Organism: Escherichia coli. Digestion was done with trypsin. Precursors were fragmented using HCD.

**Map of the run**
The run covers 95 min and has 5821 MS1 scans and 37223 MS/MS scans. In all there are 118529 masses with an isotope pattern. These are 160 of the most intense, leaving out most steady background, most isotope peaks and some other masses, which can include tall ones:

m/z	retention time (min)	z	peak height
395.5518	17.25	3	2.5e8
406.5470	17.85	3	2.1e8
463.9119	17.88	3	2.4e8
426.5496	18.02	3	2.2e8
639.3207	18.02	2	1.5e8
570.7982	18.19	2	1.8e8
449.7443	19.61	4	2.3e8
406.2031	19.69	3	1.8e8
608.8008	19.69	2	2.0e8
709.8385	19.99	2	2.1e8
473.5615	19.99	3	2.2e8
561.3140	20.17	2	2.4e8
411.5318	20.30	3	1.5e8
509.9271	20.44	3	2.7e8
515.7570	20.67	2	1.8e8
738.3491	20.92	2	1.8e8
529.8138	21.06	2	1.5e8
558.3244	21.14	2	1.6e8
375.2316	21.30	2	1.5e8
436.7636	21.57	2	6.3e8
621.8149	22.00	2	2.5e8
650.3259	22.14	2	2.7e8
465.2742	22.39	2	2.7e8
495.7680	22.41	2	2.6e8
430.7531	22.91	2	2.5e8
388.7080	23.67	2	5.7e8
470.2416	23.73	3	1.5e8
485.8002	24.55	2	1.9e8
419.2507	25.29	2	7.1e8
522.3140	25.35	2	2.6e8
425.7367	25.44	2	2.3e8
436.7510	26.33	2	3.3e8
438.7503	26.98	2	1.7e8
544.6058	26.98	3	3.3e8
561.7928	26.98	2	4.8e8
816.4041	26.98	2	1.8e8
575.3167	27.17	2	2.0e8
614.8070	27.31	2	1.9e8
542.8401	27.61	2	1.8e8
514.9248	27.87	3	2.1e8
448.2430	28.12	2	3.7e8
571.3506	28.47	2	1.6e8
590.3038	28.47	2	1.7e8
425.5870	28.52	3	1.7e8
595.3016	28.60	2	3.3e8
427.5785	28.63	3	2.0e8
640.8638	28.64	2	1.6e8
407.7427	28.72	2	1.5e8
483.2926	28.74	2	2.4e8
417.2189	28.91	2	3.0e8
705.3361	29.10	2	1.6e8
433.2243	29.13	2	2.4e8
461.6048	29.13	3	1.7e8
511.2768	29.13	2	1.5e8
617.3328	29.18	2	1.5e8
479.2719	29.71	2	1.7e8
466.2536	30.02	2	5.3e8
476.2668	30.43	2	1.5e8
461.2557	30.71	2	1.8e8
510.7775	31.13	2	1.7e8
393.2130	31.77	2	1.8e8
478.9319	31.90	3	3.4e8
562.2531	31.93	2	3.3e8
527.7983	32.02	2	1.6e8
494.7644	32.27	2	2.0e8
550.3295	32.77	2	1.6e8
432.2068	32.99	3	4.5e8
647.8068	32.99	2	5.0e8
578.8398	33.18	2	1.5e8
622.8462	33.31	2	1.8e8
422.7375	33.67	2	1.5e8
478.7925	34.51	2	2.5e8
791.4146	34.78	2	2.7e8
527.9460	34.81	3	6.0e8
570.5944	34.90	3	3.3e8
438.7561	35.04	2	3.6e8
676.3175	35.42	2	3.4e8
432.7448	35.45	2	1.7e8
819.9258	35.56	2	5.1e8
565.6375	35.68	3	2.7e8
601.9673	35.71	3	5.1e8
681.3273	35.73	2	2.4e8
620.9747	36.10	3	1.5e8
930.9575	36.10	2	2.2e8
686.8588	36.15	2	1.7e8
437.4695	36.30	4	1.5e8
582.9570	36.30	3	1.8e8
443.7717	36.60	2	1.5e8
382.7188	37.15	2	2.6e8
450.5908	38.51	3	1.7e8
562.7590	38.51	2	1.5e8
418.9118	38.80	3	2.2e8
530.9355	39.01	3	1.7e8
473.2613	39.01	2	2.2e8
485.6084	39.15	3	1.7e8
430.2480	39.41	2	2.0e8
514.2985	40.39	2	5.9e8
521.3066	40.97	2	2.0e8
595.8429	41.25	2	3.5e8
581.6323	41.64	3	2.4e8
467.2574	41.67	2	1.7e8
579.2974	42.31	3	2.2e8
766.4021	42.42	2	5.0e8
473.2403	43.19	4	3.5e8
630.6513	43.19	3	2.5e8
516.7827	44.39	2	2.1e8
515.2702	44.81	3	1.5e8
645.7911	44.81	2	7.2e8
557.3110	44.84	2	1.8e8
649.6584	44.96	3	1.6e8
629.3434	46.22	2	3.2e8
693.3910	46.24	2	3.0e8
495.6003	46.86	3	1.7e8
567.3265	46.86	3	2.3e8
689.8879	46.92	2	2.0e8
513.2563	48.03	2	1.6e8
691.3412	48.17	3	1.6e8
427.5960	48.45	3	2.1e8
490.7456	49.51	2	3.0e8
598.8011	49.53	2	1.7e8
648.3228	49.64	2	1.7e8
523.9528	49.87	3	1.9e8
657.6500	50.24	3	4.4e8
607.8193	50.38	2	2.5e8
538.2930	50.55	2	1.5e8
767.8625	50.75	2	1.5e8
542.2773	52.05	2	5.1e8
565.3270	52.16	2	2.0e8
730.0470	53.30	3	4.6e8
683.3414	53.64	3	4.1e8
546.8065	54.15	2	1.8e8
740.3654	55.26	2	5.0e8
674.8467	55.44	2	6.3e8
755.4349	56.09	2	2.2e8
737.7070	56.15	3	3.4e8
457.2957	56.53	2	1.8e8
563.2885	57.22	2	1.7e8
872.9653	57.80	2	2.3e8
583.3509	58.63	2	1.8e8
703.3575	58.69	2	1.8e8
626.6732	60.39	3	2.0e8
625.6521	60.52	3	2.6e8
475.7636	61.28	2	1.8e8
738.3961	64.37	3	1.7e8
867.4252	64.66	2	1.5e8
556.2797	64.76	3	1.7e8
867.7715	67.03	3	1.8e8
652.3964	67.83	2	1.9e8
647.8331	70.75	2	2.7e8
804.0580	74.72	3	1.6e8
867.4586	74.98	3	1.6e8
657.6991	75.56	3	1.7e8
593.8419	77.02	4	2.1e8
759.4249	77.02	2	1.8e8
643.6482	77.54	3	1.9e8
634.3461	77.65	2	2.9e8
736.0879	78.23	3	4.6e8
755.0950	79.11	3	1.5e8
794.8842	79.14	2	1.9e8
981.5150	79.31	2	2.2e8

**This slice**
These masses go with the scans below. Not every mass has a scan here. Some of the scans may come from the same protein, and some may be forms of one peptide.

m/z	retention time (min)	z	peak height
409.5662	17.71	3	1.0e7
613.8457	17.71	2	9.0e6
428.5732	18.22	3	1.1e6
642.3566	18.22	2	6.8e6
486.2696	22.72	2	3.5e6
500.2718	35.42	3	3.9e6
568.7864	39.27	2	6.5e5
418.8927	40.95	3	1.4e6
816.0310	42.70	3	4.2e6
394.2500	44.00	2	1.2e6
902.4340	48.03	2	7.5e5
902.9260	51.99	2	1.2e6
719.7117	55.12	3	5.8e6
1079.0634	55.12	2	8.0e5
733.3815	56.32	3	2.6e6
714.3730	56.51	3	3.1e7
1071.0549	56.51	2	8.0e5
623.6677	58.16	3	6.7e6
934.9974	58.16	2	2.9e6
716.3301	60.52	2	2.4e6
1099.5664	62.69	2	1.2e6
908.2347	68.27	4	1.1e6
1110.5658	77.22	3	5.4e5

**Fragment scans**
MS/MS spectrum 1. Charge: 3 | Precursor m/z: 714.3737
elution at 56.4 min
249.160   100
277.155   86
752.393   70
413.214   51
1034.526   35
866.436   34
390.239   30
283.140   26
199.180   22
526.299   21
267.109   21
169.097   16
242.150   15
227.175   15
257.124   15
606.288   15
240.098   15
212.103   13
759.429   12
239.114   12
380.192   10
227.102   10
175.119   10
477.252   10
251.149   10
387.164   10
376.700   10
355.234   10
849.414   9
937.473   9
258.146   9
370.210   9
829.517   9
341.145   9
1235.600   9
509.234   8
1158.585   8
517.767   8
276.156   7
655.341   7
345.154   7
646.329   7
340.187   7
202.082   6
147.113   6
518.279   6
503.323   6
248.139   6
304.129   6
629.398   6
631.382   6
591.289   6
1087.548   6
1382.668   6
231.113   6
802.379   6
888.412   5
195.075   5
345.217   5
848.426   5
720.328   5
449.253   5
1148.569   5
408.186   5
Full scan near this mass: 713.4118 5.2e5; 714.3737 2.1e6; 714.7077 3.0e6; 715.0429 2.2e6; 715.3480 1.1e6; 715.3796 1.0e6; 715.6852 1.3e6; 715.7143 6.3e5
Ion assignments: 147.113 [y1], 169.097 [internal PA], 199.180 [internal LL-CO], 202.082 [internal SN], 212.103 [internal NP], 227.102 [internal PE], 227.175 [internal LL], 239.114 [internal HE-CO], 242.150 [internal LQ], 249.160 [a2], 251.149 [internal IH], 257.124 [internal QQ], 258.146 [y2-H2O], 267.109 [internal HE], 276.156 [y2], 277.155 [b2], 283.140 [internal NPA], 340.187 [internal PEI], 341.145 [internal NPE], 355.234 [internal LLQ], 370.210 [internal LQQ], 376.700 [y6++], 380.192 [internal EIH], 390.239 [b3], 413.214 [y3], 503.323 [b4], 509.234 [internal EIHE], 517.767 [y9++], 526.299 [y4], 606.288 [internal PEIHE], 631.382 [b5], 655.341 [y5], 752.393 [y6], 848.426 [y7-H2O], 849.414 [y7-NH3], 866.436 [y7], 937.473 [y8], 1034.526 [y9], 1148.569 [y10], 1235.600 [y11], 1382.668 [y12]
Peptide call: YLLLQQFSNPANPEIHEK - secure
Source protein: Cysteine synthase A (cysK, P0ABK6)

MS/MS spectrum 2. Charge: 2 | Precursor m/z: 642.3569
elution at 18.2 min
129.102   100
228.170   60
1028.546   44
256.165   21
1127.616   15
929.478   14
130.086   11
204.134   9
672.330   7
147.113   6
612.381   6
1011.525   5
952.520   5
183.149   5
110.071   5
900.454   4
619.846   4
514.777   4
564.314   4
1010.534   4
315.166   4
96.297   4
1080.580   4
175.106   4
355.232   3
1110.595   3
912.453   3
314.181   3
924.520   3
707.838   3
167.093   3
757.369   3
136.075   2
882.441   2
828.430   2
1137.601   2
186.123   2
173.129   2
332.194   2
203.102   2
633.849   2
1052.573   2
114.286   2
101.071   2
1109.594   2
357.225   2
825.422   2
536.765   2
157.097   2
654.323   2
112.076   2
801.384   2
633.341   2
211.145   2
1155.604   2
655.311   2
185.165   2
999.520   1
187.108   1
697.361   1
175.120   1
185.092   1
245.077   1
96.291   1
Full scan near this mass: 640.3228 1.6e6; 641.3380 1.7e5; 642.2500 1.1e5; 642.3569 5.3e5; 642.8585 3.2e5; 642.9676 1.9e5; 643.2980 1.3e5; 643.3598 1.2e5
Ion assignments: 101.071 [imm(Q)], 129.102 [a1], 130.086 [y1-NH3], 147.113 [y1], 157.097 [b1], 186.123 [y2-H2O], 187.108 [y2-NH3], 204.134 [y2], 228.170 [a2], 256.165 [b2], 314.181 [y3-H2O], 315.166 [y3-NH3], 332.194 [y3], 355.232 [b3], 357.225 [internal VTR], 514.777 [y10++], 564.314 [y11++], 612.381 [b5], 633.849 [prec-NH3++], 654.323 [y7-H2O], 672.330 [y7], 828.430 [y8], 912.453 [y9-NH3], 924.520 [a9], 929.478 [y9], 952.520 [b9], 1010.534 [y10-H2O], 1011.525 [y10-NH3], 1028.546 [y10], 1080.580 [b10], 1110.595 [y11-NH3], 1127.616 [y11], 1137.601 [b11]
Peptide call: (+57.02)-VVVTRPGGEQGK - probable
Source protein: Lipopolysaccharide export system protein LptA (lptA, P0ADV3)

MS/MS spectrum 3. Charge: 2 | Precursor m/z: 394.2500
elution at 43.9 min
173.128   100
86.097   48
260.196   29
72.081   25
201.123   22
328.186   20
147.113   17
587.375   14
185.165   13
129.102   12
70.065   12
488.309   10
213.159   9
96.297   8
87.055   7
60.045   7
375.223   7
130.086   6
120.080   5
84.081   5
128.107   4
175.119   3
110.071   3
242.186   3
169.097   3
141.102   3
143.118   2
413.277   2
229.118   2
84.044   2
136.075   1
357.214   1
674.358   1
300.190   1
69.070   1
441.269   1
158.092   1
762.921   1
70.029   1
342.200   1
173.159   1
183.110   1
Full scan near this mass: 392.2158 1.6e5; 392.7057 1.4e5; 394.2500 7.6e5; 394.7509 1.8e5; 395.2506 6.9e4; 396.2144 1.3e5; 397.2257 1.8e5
Ion assignments: 60.045 [a1], 72.081 [imm(V)], 84.081 [imm(K-NH3)], 86.097 [imm(L/I)], 129.102 [y1-H2O], 130.086 [y1-NH3], 147.113 [y1], 173.128 [a2], 183.110 [b2-H2O], 185.165 [internal LV-CO], 201.123 [b2], 213.159 [internal LV], 229.118 [internal LD], 242.186 [y2-H2O], 260.196 [y2], 300.190 [b3], 328.186 [internal VLD], 342.200 [internal LDI], 357.214 [y3-H2O], 375.223 [y3], 413.277 [b4], 441.269 [internal LVLD], 488.309 [y4], 587.375 [y5]
Peptide call: SLVLDIK - secure
Source protein: Thymidylate kinase (tmk, P0A720)

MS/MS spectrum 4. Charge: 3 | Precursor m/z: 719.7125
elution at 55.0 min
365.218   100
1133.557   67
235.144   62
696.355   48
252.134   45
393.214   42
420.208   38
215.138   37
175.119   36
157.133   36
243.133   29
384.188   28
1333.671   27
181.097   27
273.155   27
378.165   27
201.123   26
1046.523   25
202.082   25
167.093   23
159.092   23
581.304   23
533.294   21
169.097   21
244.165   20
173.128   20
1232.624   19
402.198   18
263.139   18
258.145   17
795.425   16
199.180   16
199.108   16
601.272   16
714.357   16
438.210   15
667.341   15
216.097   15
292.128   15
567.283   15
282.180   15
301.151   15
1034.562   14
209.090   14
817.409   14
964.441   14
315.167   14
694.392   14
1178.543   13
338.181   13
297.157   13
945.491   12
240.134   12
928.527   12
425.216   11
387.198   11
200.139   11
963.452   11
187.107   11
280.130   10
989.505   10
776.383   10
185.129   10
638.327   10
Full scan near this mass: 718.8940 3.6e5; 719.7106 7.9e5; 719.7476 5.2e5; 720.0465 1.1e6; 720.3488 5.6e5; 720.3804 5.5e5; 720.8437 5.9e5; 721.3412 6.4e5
Ion assignments: 199.108 [a2], 202.082 [internal SGG], 209.090 [b2-H2O], 258.145 [y2-H2O], 280.130 [b3-H2O], 282.180 [internal PAL], 301.151 [internal SGGV], 315.167 [internal LSGG], 393.214 [b4-H2O], 402.198 [y4-H2O], 420.208 [y4], 533.294 [y5], 567.283 [y11++], 667.341 [y13++], 696.355 [y6], 795.425 [y7], 817.409 [y17++], 989.505 [y9], 1046.523 [y10], 1133.557 [y11], 1232.624 [y12], 1333.671 [y13]
Peptide call: EPALLSGGVTVSGGHVYIGSEK - probable
Source protein: Outer membrane protein assembly factor BamB (bamB, P77774)

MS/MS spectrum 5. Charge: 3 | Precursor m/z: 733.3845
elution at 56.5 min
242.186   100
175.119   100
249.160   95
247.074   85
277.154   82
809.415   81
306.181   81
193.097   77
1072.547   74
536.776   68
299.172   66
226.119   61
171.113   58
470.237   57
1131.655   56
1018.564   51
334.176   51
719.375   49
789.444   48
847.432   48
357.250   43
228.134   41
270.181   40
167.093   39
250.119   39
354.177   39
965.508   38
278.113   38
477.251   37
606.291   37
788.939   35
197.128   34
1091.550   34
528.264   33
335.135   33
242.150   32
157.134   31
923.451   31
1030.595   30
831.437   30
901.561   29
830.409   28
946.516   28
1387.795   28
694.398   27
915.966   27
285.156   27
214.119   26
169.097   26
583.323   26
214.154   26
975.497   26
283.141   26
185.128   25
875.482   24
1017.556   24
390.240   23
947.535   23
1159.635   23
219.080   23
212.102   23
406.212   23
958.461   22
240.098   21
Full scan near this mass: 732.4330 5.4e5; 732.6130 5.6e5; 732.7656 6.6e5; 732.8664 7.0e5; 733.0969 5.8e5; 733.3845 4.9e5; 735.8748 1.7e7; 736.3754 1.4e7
Ion assignments: 249.160 [a2], 277.154 [b2], 390.240 [b3], 470.237 [y3], 583.323 [y4], 809.415 [y6], 923.451 [y7], 1091.550 [y9]
Peptide call: YLLLQQFSNPANPEIH(+57.02)EK - outside chance
Source protein: Cysteine synthase A (cysK, P0ABK6), if the peptide is right

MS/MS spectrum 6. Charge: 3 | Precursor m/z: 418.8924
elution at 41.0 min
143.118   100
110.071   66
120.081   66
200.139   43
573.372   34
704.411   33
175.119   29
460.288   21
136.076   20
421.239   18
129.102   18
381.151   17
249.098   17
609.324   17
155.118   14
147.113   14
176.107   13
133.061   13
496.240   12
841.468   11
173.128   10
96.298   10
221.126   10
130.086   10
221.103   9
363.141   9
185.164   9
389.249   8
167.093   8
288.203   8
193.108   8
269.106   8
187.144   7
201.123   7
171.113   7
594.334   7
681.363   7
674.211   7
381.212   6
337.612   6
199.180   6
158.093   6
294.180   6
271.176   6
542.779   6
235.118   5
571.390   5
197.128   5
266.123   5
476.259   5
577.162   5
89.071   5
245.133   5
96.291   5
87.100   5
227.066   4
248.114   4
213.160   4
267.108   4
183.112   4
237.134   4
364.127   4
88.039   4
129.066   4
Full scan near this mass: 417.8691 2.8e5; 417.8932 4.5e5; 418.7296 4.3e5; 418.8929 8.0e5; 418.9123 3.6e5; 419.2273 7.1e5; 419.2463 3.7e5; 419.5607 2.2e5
Ion assignments: 88.039 [imm(D)], 110.071 [imm(H)], 143.118 [a2], 158.093 [y1-NH3], 171.113 [b2], 175.119 [y1], 245.133 [internal ML], 266.123 [internal QH], 269.106 [internal HM], 271.176 [y2-NH3], 288.203 [y2], 381.151 [internal DQH], 389.249 [y3], 421.239 [y7++], 460.288 [y4], 476.259 [y8-H2O++], 542.779 [y9++], 573.372 [y5], 704.411 [y6], 841.468 [y7]
Peptide call: GIDQHMLATLR - secure
Source protein: Thymidylate kinase (tmk, P0A720)

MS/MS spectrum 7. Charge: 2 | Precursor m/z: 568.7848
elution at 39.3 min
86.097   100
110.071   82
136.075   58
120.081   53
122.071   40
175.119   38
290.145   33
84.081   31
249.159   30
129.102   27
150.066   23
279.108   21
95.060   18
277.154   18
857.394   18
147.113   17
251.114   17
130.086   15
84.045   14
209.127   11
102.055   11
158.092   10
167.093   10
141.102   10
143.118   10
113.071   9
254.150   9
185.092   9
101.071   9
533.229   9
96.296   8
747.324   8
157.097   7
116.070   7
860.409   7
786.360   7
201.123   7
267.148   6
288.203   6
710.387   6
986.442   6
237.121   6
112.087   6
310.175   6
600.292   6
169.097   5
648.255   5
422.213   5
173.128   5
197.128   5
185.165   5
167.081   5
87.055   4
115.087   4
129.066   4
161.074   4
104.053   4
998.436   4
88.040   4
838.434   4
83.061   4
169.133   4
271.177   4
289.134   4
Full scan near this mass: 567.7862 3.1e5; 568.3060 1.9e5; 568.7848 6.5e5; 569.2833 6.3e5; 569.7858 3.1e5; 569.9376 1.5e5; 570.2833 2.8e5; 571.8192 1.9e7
Ion assignments: 84.045 [imm(Q-NH3)], 86.097 [imm(L/I)], 88.040 [imm(D)], 101.071 [imm(Q)], 112.087 [imm(R-NH3)], 136.075 [imm(Y)], 158.092 [y1-NH3], 175.119 [y1], 249.159 [a2], 277.154 [b2], 290.145 [y2], 533.229 [y4], 648.255 [y5], 747.324 [y6], 860.409 [y7]
Peptide call: IYLVDQN(+0.98)DR - probable; or IYLVDQ(+0.98)NDR - outside chance
The site of the modification is ambiguous.
Source protein: Outer membrane protein assembly factor BamB (bamB, P77774)

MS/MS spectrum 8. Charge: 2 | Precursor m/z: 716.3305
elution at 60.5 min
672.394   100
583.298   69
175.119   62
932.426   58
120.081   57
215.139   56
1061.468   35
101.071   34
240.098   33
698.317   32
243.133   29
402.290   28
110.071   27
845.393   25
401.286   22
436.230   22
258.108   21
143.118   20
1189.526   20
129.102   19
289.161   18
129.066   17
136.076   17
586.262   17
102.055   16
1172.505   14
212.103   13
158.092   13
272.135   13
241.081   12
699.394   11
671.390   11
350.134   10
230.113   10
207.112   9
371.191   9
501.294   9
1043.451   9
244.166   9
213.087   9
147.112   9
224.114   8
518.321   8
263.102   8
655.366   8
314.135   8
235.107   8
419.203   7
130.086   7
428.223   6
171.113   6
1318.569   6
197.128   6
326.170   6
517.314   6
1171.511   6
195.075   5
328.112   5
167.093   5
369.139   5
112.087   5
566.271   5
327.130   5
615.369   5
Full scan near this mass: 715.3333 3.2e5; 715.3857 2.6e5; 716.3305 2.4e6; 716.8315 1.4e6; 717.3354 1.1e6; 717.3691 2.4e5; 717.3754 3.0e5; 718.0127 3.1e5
Ion assignments: 101.071 [imm(Q)], 102.055 [imm(E)], 112.087 [imm(R-NH3)], 120.081 [imm(F)], 158.092 [y1-NH3], 175.119 [y1], 207.112 [internal SF-CO], 215.139 [a2], 230.113 [internal EQ-CO], 235.107 [internal SF], 240.098 [internal EQ-H2O], 243.133 [b2], 258.108 [internal EQ], 263.102 [internal FD], 272.135 [y2-NH3], 289.161 [y2], 350.134 [internal SFD], 371.191 [b3], 419.203 [y3-NH3], 436.230 [y3], 566.271 [y4-NH3], 583.298 [y4], 586.262 [y9-H2O++], 845.393 [y6], 932.426 [y7], 1043.451 [y8-H2O], 1061.468 [y8], 1171.511 [y9-H2O], 1172.505 [y9-NH3], 1189.526 [y9], 1318.569 [y10]
Peptide call: IEQESFDFFNR - secure
Source protein: Thymidylate kinase (tmk, P0A720)

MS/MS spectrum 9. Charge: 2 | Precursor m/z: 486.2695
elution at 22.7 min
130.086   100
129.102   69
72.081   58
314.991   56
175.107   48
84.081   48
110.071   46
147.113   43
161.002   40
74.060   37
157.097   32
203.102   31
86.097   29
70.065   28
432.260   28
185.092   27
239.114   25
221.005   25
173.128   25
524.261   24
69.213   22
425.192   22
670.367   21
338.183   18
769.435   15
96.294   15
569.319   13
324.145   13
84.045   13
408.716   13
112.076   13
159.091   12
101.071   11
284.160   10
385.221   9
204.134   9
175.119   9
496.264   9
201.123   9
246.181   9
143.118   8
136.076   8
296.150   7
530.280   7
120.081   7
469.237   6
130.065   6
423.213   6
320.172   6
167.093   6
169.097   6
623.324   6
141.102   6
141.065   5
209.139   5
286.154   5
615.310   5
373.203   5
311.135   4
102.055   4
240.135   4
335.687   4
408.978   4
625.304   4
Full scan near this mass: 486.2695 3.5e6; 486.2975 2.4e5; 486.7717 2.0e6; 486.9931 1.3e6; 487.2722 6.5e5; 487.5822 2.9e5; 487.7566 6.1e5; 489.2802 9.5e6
Ion assignments: 72.081 [imm(V)], 74.060 [a1], 84.081 [imm(K-NH3)], 110.071 [imm(H)], 129.102 [y1-H2O], 130.086 [y1-NH3], 147.113 [y1], 159.091 [imm(W)], 173.128 [internal TV-CO], 175.107 [a2], 185.092 [b2-H2O], 201.123 [internal TV], 203.102 [b2], 239.114 [internal TH], 246.181 [y2], 284.160 [b3-H2O], 286.154 [internal WV], 296.150 [internal HW-CO], 320.172 [internal VTH-H2O], 324.145 [internal HW], 335.687 [y5++], 338.183 [internal VTH], 385.221 [y6++], 423.213 [internal HWV], 425.192 [internal THW], 432.260 [y3], 524.261 [internal VTHW], 569.319 [y4], 670.367 [y5], 769.435 [y6]
Peptide call: TTVTHWVK - secure
Source protein: Thymidylate kinase (tmk, P0A720)

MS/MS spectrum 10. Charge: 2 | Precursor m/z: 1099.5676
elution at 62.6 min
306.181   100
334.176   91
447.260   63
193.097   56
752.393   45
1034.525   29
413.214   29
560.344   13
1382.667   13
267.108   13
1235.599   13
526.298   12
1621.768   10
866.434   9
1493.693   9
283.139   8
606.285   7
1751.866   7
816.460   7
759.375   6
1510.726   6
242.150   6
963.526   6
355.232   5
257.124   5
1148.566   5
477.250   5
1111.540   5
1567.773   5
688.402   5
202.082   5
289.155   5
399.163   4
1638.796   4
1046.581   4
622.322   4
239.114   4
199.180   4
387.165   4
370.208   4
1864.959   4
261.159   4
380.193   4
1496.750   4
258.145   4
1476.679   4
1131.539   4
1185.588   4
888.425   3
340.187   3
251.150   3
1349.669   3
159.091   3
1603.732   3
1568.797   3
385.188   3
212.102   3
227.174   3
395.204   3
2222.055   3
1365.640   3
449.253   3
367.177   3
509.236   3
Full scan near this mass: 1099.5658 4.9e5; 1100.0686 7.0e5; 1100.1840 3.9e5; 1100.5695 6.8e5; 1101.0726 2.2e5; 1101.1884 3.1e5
Relative to scan 1, this peptide measures about 57.02 Da heavier. Recurring here: that scan's y3, y4, y6, y7, y9, y10, y11 and y12. Moved by the same mass: scan 1's b2 to 334.176, b3 to 447.260, b4 to 560.344, b5 to 688.402.
Ion assignments: 193.097 [a1], 199.180 [internal LL-CO], 202.082 [internal SN], 212.102 [internal NP], 227.174 [internal LL], 239.114 [internal HE-CO], 242.150 [internal LQ], 251.150 [internal IH], 257.124 [internal QQ], 258.145 [y2-H2O], 267.108 [internal HE], 283.139 [internal NPA], 306.181 [a2], 334.176 [b2], 340.187 [internal PEI], 355.232 [internal LLQ], 370.208 [internal LQQ], 380.193 [internal EIH], 395.204 [y3-H2O], 413.214 [y3], 447.260 [b3], 509.236 [internal EIHE], 526.298 [y4], 560.344 [b4], 606.285 [internal PEIHE], 622.322 [internal PANPEI], 688.402 [b5], 752.393 [y6], 816.460 [b6], 866.434 [y7], 963.526 [b7], 1034.525 [y9], 1131.539 [y10-NH3], 1148.566 [y10], 1235.599 [y11], 1365.640 [y12-NH3], 1382.667 [y12], 1493.693 [y13-NH3], 1510.726 [y13], 1621.768 [y14-NH3], 1638.796 [y14], 1751.866 [y15], 1864.959 [y16]
Peptide call: (+57.02)-YLLLQQFSNPANPEIHEK - favoured
Source protein: Cysteine synthase A (cysK, P0ABK6), if the peptide is right

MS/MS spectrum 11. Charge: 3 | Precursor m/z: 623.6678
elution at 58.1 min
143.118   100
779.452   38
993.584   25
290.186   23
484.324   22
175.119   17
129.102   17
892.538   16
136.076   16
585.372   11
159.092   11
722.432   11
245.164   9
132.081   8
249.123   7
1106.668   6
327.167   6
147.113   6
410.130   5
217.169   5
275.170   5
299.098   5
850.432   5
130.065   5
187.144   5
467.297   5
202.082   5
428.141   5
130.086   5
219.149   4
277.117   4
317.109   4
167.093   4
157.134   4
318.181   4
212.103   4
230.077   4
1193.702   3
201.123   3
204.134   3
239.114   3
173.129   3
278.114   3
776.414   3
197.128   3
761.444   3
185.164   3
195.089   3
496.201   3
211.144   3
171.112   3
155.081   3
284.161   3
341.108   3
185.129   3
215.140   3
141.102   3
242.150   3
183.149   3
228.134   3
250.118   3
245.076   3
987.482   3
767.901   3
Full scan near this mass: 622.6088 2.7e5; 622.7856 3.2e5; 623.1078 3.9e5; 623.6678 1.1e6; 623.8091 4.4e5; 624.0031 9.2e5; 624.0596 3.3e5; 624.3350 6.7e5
Ion assignments: 143.118 [a1], 167.093 [internal GH-CO], 171.112 [b1], 173.129 [internal SL-CO], 175.119 [y1], 183.149 [internal PL-CO], 187.144 [internal LT-CO], 195.089 [internal GH], 197.128 [internal LT-H2O], 201.123 [internal SL], 202.082 [internal NS], 211.144 [internal PL], 215.140 [internal LT], 230.077 [internal DN], 239.114 [internal HT], 245.076 [internal ED], 249.123 [internal FE-CO], 277.117 [internal FE], 290.186 [a2], 299.098 [internal DNS-H2O], 317.109 [internal DNS], 318.181 [b2], 467.297 [y4-NH3], 484.324 [y4], 585.372 [y5], 722.432 [y6], 761.444 [y7-H2O], 767.901 [y14-NH3++], 776.414 [y14++], 779.452 [y7], 892.538 [y8], 993.584 [y9], 1106.668 [y10], 1193.702 [y11]
Peptide call: (+57.02)-IFEDNSLTIGHTPLVR - probable
Source protein: Cysteine synthase A (cysK, P0ABK6)

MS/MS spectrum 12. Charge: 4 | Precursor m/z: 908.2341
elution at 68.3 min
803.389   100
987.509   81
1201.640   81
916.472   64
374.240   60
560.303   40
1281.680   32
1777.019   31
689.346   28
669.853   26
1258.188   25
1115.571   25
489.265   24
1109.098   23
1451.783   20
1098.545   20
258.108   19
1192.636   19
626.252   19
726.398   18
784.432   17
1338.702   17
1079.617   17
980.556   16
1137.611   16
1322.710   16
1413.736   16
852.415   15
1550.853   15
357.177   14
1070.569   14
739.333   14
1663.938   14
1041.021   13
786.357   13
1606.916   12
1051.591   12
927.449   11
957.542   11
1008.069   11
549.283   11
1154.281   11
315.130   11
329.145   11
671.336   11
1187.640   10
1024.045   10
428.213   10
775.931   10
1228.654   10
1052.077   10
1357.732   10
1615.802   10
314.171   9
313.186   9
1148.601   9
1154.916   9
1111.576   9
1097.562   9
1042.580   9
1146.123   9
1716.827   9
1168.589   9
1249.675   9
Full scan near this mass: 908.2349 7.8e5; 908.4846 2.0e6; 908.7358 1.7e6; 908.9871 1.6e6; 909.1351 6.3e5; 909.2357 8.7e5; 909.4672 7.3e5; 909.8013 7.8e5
Ion assignments: 258.108 [internal AGE], 313.186 [internal LQA], 314.171 [internal EAL], 315.130 [internal NEA], 329.145 [internal AGEA], 357.177 [b4], 374.240 [y4], 428.213 [b5], 489.265 [y5], 549.283 [y11-H2O++], 560.303 [y6], 669.853 [b14++], 671.336 [y7-H2O], 689.346 [y7], 726.398 [b15++], 775.931 [b16++], 784.432 [b8], 786.357 [y8-NH3], 803.389 [y8], 916.472 [y9], 927.449 [y18++], 957.542 [b19++], 980.556 [b10], 987.509 [y10], 1008.069 [b20++], 1042.580 [b21-H2O++], 1051.591 [b21++], 1079.617 [b11], 1097.562 [y11-H2O], 1098.545 [y11-NH3], 1109.098 [b22++], 1115.571 [y11], 1137.611 [b23++], 1192.636 [b24-H2O++], 1201.640 [b24++], 1228.654 [y12], 1249.675 [b25-NH3++], 1258.188 [b25++], 1281.680 [b13], 1338.702 [b14], 1357.732 [b27++], 1413.736 [y14], 1451.783 [b15], 1550.853 [b16], 1615.802 [y16], 1663.938 [b17], 1716.827 [y17], 1777.019 [b18]
Peptide call: VAGEALSRPVVSDGLVLIHTSN(+0.98)GQLQALNEADGAVK - probable
Source protein: Outer membrane protein assembly factor BamB (bamB, P77774)

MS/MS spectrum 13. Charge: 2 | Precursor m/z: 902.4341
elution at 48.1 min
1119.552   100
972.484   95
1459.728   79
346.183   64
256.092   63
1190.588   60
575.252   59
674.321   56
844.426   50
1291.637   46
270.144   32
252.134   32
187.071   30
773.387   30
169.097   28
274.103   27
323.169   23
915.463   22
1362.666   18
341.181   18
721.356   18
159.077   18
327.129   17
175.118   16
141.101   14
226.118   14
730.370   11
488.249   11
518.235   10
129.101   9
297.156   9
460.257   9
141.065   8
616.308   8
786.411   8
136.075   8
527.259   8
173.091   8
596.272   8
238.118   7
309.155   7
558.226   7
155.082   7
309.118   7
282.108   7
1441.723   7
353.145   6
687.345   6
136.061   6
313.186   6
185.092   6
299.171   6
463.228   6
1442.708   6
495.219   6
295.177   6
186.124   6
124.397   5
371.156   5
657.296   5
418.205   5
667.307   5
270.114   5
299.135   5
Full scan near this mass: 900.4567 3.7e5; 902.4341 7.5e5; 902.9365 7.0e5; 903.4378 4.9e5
Ion assignments: 141.101 [internal AP-CO], 155.082 [internal AT-H2O], 159.077 [a2], 169.097 [internal AP], 173.091 [internal AT], 175.118 [y1], 187.071 [b2], 252.134 [internal PAT-H2O], 256.092 [b3-H2O], 270.144 [internal PAT], 274.103 [b3], 299.171 [internal GAAV], 313.186 [internal VVGG], 327.129 [b4-H2O], 341.181 [internal APAT], 346.183 [y3], 488.249 [internal PATAF], 495.219 [b6-H2O], 518.235 [y5], 558.226 [y6-NH3], 575.252 [y6], 596.272 [b7-H2O], 657.296 [y7-NH3], 667.307 [b8-H2O], 674.321 [y7], 721.356 [y16-H2O++], 730.370 [y16++], 773.387 [y8], 844.426 [y9], 915.463 [y10], 972.484 [y11], 1119.552 [y12], 1190.588 [y13], 1291.637 [y14], 1362.666 [y15], 1441.723 [y16-H2O], 1442.708 [y16-NH3], 1459.728 [y16]
Peptide call: GESAPATAFGAAVVGGDNGR - secure
Source protein: a variant or close relative of Outer membrane protein assembly factor BamB (bamB, P77774)

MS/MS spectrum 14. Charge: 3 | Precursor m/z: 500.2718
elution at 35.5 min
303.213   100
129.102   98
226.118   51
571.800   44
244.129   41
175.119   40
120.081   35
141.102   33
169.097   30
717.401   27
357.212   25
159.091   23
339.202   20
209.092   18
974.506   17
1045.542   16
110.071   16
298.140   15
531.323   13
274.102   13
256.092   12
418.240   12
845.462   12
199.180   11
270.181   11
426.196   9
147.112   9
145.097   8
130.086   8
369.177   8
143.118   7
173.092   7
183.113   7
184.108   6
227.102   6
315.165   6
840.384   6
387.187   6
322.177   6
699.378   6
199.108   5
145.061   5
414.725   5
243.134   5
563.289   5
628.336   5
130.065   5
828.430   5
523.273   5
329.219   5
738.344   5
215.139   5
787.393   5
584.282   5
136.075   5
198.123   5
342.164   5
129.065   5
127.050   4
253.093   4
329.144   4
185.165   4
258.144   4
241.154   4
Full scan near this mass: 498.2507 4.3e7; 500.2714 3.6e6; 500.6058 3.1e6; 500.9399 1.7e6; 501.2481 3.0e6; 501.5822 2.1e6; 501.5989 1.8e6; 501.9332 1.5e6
Ion assignments: 141.102 [internal PA-CO], 159.091 [imm(W)], 169.097 [internal PA], 175.119 [y1], 226.118 [b2-H2O], 227.102 [b2-NH3], 244.129 [b2], 298.140 [internal PAE], 303.213 [y2], 329.144 [internal AEQ], 329.219 [a3], 339.202 [b3-H2O], 357.212 [b3], 414.725 [y6-NH3++], 418.240 [y3], 426.196 [internal PAEQ], 523.273 [y8++], 531.323 [y4], 563.289 [y9-NH3++], 571.800 [y9++], 628.336 [y10++], 717.401 [y5], 828.430 [y6-NH3], 845.462 [y6], 974.506 [y7], 1045.542 [y8]
Peptide call: DKIPAEQWLDKR - secure
Source protein: Protein/nucleic acid deglycase 3 (yajL, Q46948)

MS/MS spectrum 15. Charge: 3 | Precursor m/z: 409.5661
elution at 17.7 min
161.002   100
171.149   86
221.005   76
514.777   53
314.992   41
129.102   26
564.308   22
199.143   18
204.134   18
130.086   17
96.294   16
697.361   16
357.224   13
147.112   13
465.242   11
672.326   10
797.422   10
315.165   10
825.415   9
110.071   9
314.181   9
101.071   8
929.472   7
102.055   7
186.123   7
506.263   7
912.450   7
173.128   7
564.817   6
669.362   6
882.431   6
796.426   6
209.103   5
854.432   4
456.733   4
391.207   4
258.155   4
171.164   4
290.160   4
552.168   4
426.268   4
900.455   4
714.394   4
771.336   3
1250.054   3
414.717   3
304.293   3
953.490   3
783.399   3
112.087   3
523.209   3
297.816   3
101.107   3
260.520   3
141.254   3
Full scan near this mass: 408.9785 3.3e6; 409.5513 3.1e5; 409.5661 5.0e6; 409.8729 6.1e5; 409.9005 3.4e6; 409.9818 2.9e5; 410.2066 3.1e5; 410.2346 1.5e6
Compared with scan 2, the neutral mass is about 57.02 Da lighter. Shared peaks include scan 2's y1, y2, y7, y9, y10++ and y11++. Shifted by that mass: that scan's b2 to 199.143.
Ion assignments: 101.071 [imm(Q)], 101.107 [imm(K)], 102.055 [imm(E)], 112.087 [imm(R-NH3)], 129.102 [y1-H2O], 130.086 [y1-NH3], 147.112 [y1], 171.149 [a2], 186.123 [y2-H2O], 199.143 [b2], 204.134 [y2], 314.181 [y3-H2O], 315.165 [y3-NH3], 357.224 [internal VTR], 414.717 [y8++], 456.733 [y9-NH3++], 465.242 [y9++], 506.263 [y10-NH3++], 514.777 [y10++], 564.308 [y11++], 672.326 [y7], 912.450 [y9-NH3], 929.472 [y9]
Peptide call: VVVTRPGGEQGK - secure
Source protein: Lipopolysaccharide export system protein LptA (lptA, P0ADV3)

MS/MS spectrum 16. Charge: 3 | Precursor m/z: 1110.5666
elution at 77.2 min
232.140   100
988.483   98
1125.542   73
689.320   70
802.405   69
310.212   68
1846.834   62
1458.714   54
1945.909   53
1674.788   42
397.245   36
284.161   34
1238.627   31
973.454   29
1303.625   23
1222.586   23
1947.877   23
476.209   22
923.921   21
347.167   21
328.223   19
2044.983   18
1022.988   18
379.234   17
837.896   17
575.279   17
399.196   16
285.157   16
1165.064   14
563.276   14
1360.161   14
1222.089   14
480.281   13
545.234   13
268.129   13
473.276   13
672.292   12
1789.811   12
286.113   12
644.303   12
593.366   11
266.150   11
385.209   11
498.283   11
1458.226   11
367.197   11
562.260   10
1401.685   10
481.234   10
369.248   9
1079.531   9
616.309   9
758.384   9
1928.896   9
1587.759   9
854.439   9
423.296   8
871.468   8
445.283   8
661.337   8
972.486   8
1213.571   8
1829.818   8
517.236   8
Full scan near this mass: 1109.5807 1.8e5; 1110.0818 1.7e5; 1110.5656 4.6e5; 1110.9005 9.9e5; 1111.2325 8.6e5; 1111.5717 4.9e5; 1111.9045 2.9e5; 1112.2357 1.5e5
Ion assignments: 232.140 [y2], 266.150 [internal SPV-H2O], 284.161 [internal SPV], 285.157 [internal GNL], 286.113 [internal NGN], 310.212 [b3-H2O], 328.223 [b3], 347.167 [y3], 369.248 [internal LVVG], 385.209 [internal TSPV], 397.245 [b4-H2O], 399.196 [internal NGNL], 473.276 [internal PVLY], 476.209 [y4], 563.276 [y9++], 575.279 [y5], 593.366 [b6-H2O], 672.292 [y6-NH3], 689.320 [y6], 802.405 [y7], 837.896 [y14++], 923.921 [y16++], 973.454 [y17++], 988.483 [y8], 1022.988 [y18++], 1079.531 [y19++], 1125.542 [y9], 1165.064 [y21++], 1213.571 [y22-NH3++], 1222.089 [y22++], 1222.586 [y22++ isotope], 1238.627 [y10], 1303.625 [y23++], 1360.161 [y24++], 1401.685 [y11], 1458.226 [y26++], 1458.714 [y12], 1587.759 [y13], 1674.788 [y14], 1789.811 [y15], 1829.818 [y16-NH3], 1846.834 [y16], 1945.909 [y17], 2044.983 [y18]
Peptide call: LLTSPVLYNGNLVVGDSEGYLHWINVEDGR - secure
Source protein: Outer membrane protein assembly factor BamB (bamB, P77774)

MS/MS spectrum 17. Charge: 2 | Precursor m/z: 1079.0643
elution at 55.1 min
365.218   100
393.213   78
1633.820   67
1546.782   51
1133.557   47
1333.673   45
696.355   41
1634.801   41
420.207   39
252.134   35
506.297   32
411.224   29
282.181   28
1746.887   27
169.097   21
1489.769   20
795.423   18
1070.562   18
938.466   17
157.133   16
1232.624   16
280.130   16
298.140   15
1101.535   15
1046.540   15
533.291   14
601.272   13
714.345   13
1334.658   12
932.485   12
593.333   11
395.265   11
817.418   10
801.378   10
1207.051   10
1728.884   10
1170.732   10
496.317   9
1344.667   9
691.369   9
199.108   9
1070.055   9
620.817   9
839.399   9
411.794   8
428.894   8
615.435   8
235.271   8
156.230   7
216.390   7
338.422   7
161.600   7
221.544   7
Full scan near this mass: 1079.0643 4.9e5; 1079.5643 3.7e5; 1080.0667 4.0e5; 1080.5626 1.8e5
Same neutral mass as scan 4, at another charge and at about the same time. The peaks in common include scan 4's y4, y5, y6, y7, y11, y12, y13 and y17++.
Ion assignments: 169.097 [internal PA], 199.108 [a2], 280.130 [b3-H2O], 282.181 [internal PAL], 298.140 [b3], 393.213 [b4-H2O], 395.265 [internal PALL], 411.224 [b4], 420.207 [y4], 506.297 [b5-H2O], 533.291 [y5], 593.333 [b6-H2O], 696.355 [y6], 795.423 [y7], 817.418 [y17++], 932.485 [y8], 1070.055 [prec-H2O++], 1070.562 [prec-NH3++], 1133.557 [y11], 1232.624 [y12], 1333.673 [y13], 1489.769 [y15], 1546.782 [y16], 1633.820 [y17], 1728.884 [y18-H2O], 1746.887 [y18]
Peptide call: EPALLSGGVTVSGGHVYIGSEK - secure
Source protein: Outer membrane protein assembly factor BamB (bamB, P77774)

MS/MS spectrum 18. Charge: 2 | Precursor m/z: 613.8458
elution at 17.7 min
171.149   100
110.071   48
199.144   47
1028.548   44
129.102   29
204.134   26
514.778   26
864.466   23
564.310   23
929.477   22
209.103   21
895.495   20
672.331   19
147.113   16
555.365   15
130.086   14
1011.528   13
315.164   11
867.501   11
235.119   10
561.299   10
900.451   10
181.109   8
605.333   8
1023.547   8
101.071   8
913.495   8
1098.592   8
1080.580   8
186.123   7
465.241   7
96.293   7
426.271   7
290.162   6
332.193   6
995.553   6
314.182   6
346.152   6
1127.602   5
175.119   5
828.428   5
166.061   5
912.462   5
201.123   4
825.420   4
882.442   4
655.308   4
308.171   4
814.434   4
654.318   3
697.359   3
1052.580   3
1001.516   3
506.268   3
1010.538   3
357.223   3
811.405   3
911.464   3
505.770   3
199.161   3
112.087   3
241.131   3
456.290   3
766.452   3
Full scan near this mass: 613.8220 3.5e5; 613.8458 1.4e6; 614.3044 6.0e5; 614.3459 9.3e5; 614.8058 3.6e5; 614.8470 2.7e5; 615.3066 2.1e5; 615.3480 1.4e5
Same neutral mass as scan 15, in a different charge state and at about the same time. Shared peaks include scan 15's b2, y1, y2, y7, y9, y9++, y10++ and y11++.
Ion assignments: 101.071 [imm(Q)], 112.087 [imm(R-NH3)], 129.102 [y1-H2O], 130.086 [y1-NH3], 147.113 [y1], 171.149 [a2], 186.123 [y2-H2O], 199.144 [b2], 201.123 [internal VT], 204.134 [y2], 314.182 [y3-H2O], 315.164 [y3-NH3], 332.193 [y3], 357.223 [internal VTR], 456.290 [internal VVTR], 465.241 [y9++], 505.770 [y10-H2O++], 506.268 [y10-NH3++], 514.778 [y10++], 555.365 [b5], 564.310 [y11++], 605.333 [prec-NH3++], 654.318 [y7-H2O], 655.308 [y7-NH3], 672.331 [y7], 766.452 [b8], 811.405 [y8-NH3], 828.428 [y8], 867.501 [a9], 895.495 [b9], 911.464 [y9-H2O], 912.462 [y9-NH3], 929.477 [y9], 1010.538 [y10-H2O], 1011.528 [y10-NH3], 1023.547 [b10], 1028.548 [y10], 1052.580 [a11], 1080.580 [b11], 1127.602 [y11]
Peptide call: VVVTRPGGEQGK - secure
Source protein: Lipopolysaccharide export system protein LptA (lptA, P0ADV3)

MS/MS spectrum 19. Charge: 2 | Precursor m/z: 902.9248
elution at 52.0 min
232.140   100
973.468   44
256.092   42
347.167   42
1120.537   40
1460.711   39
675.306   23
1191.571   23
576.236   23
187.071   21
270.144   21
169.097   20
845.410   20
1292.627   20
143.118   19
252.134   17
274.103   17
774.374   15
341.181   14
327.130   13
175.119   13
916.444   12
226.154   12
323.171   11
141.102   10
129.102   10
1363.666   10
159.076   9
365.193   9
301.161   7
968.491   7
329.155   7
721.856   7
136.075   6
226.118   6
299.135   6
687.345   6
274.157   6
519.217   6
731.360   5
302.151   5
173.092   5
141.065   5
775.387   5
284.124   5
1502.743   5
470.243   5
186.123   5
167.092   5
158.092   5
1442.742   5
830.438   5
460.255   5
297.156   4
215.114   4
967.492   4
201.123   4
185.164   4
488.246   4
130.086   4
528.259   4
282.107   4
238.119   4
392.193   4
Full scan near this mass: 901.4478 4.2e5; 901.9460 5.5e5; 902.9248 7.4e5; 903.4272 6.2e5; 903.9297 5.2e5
Compared with scan 13, the neutral mass is about 0.98 Da heavier. Shared peaks include scan 13's b2, b3 and y1. Shifted by that mass: that scan's y3 to 347.167, y5 to 519.217, y6 to 576.236, y7 to 675.306, y8 to 774.374.
Ion assignments: 141.102 [internal AP-CO], 158.092 [y1-NH3], 159.076 [a2], 169.097 [internal AP], 173.092 [internal AT], 175.119 [y1], 187.071 [b2], 215.114 [y2-NH3], 232.140 [y2], 252.134 [internal PAT-H2O], 256.092 [b3-H2O], 270.144 [internal PAT], 274.103 [b3], 327.130 [b4-H2O], 329.155 [y3-H2O], 341.181 [internal APAT], 347.167 [y3], 519.217 [y5], 576.236 [y6], 675.306 [y7], 721.856 [y16-H2O++], 774.374 [y8], 845.410 [y9], 916.444 [y10], 973.468 [y11], 1120.537 [y12], 1191.571 [y13], 1292.627 [y14], 1363.666 [y15], 1460.711 [y16]
Peptide call: GESAPATAFGAAVVGGDN(+0.98)GR - secure
Source protein: a variant or close relative of Outer membrane protein assembly factor BamB (bamB, P77774)

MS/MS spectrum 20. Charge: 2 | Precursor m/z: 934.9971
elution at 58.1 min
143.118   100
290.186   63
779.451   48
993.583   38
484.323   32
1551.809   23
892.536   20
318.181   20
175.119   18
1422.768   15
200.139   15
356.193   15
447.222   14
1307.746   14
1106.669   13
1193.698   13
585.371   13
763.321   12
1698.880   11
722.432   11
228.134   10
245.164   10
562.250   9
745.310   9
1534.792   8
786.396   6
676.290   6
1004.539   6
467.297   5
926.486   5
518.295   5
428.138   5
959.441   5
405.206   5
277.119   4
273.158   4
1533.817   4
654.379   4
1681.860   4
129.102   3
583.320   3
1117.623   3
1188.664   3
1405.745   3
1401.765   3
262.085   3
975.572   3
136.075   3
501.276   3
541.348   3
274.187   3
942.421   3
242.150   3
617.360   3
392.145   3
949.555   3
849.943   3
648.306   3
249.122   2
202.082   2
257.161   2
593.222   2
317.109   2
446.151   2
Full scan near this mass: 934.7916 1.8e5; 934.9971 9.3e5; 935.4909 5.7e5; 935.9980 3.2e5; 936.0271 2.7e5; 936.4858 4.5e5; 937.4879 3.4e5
Same neutral mass as scan 11, in a different charge state and at about the same time. Recurring here: that scan's y4, y5, y6, y7, y8, y9, y10 and y11.
Ion assignments: 143.118 [a1], 175.119 [y1], 202.082 [internal NS], 249.122 [internal FE-CO], 257.161 [y2-NH3], 274.187 [y2], 277.119 [internal FE], 290.186 [a2], 317.109 [internal DNS], 318.181 [b2], 392.145 [internal FED], 446.151 [internal EDNS], 447.222 [b3], 467.297 [y4-NH3], 484.323 [y4], 562.250 [b4], 585.371 [y5], 654.379 [y12++], 676.290 [b5], 722.432 [y6], 745.310 [b6-H2O], 763.321 [b6], 779.451 [y7], 849.943 [y15++], 892.536 [y8], 926.486 [prec-NH3++], 959.441 [b8-H2O], 975.572 [y9-H2O], 993.583 [y9], 1106.669 [y10], 1193.698 [y11], 1307.746 [y12], 1405.745 [y13-NH3], 1422.768 [y13], 1534.792 [y14-NH3], 1551.809 [y14], 1681.860 [y15-NH3], 1698.880 [y15]
Peptide call: (+57.02)-IFEDNSLTIGHTPLVR - probable
Source protein: Cysteine synthase A (cysK, P0ABK6)

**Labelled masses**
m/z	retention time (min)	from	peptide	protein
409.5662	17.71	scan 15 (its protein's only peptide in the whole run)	VVVTRPGGEQGK	lptA (rests on one peptide)
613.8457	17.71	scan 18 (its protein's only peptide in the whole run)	VVVTRPGGEQGK	lptA (rests on one peptide)
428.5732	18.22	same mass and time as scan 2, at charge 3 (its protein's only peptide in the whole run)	(+57.02)-VVVTRPGGEQGK	lptA (rests on one peptide)
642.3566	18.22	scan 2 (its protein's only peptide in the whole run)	(+57.02)-VVVTRPGGEQGK	lptA (rests on one peptide)
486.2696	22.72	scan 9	TTVTHWVK	tmk
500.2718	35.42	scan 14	DKIPAEQWLDKR	yajL
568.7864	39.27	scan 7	IYLVDQN(+0.98)DR (site uncertain)	bamB
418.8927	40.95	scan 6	GIDQHMLATLR	tmk
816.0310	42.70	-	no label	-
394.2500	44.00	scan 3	SLVLDIK	tmk
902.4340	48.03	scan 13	GESAPATAFGAAVVGGDNGR	a variant or close relative of bamB
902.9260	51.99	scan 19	GESAPATAFGAAVVGGDN(+0.98)GR	a variant or close relative of bamB
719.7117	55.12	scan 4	EPALLSGGVTVSGGHVYIGSEK	bamB
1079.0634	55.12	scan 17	EPALLSGGVTVSGGHVYIGSEK	bamB
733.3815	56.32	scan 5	YLLLQQFSNPANPEIH(+57.02)EK (only a guess)	cysK, if the peptide is right
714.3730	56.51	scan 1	YLLLQQFSNPANPEIHEK	cysK
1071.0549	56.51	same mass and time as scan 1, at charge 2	YLLLQQFSNPANPEIHEK	cysK
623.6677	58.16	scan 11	(+57.02)-IFEDNSLTIGHTPLVR	cysK
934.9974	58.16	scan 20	(+57.02)-IFEDNSLTIGHTPLVR	cysK
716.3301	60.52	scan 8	IEQESFDFFNR	tmk
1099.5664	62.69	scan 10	(+57.02)-YLLLQQFSNPANPEIHEK (uncertain)	cysK, if the peptide is right
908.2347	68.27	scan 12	VAGEALSRPVVSDGLVLIHTSN(+0.98)GQLQALNEADGAVK	bamB
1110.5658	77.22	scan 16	LLTSPVLYNGNLVVGDSEGYLHWINVEDGR	bamB

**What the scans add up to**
- Scans 1, 11 and 20: 2 peptides of Cysteine synthase A (cysK, P0ABK6). These scans cover residues 4-19 and 138-155 of its 323 residues. Scans 5 and 10 may belong here too.
- Scans 3, 6, 8 and 9: 4 peptides of Thymidylate kinase (tmk, P0A720). These scans cover residues 52-58, 114-124, 159-169 and 202-209 of its 213 residues.
- Scans 4, 7, 12, 13, 16, 17 and 19: 5 peptides of Outer membrane protein assembly factor BamB (bamB, P77774) or of its close relatives.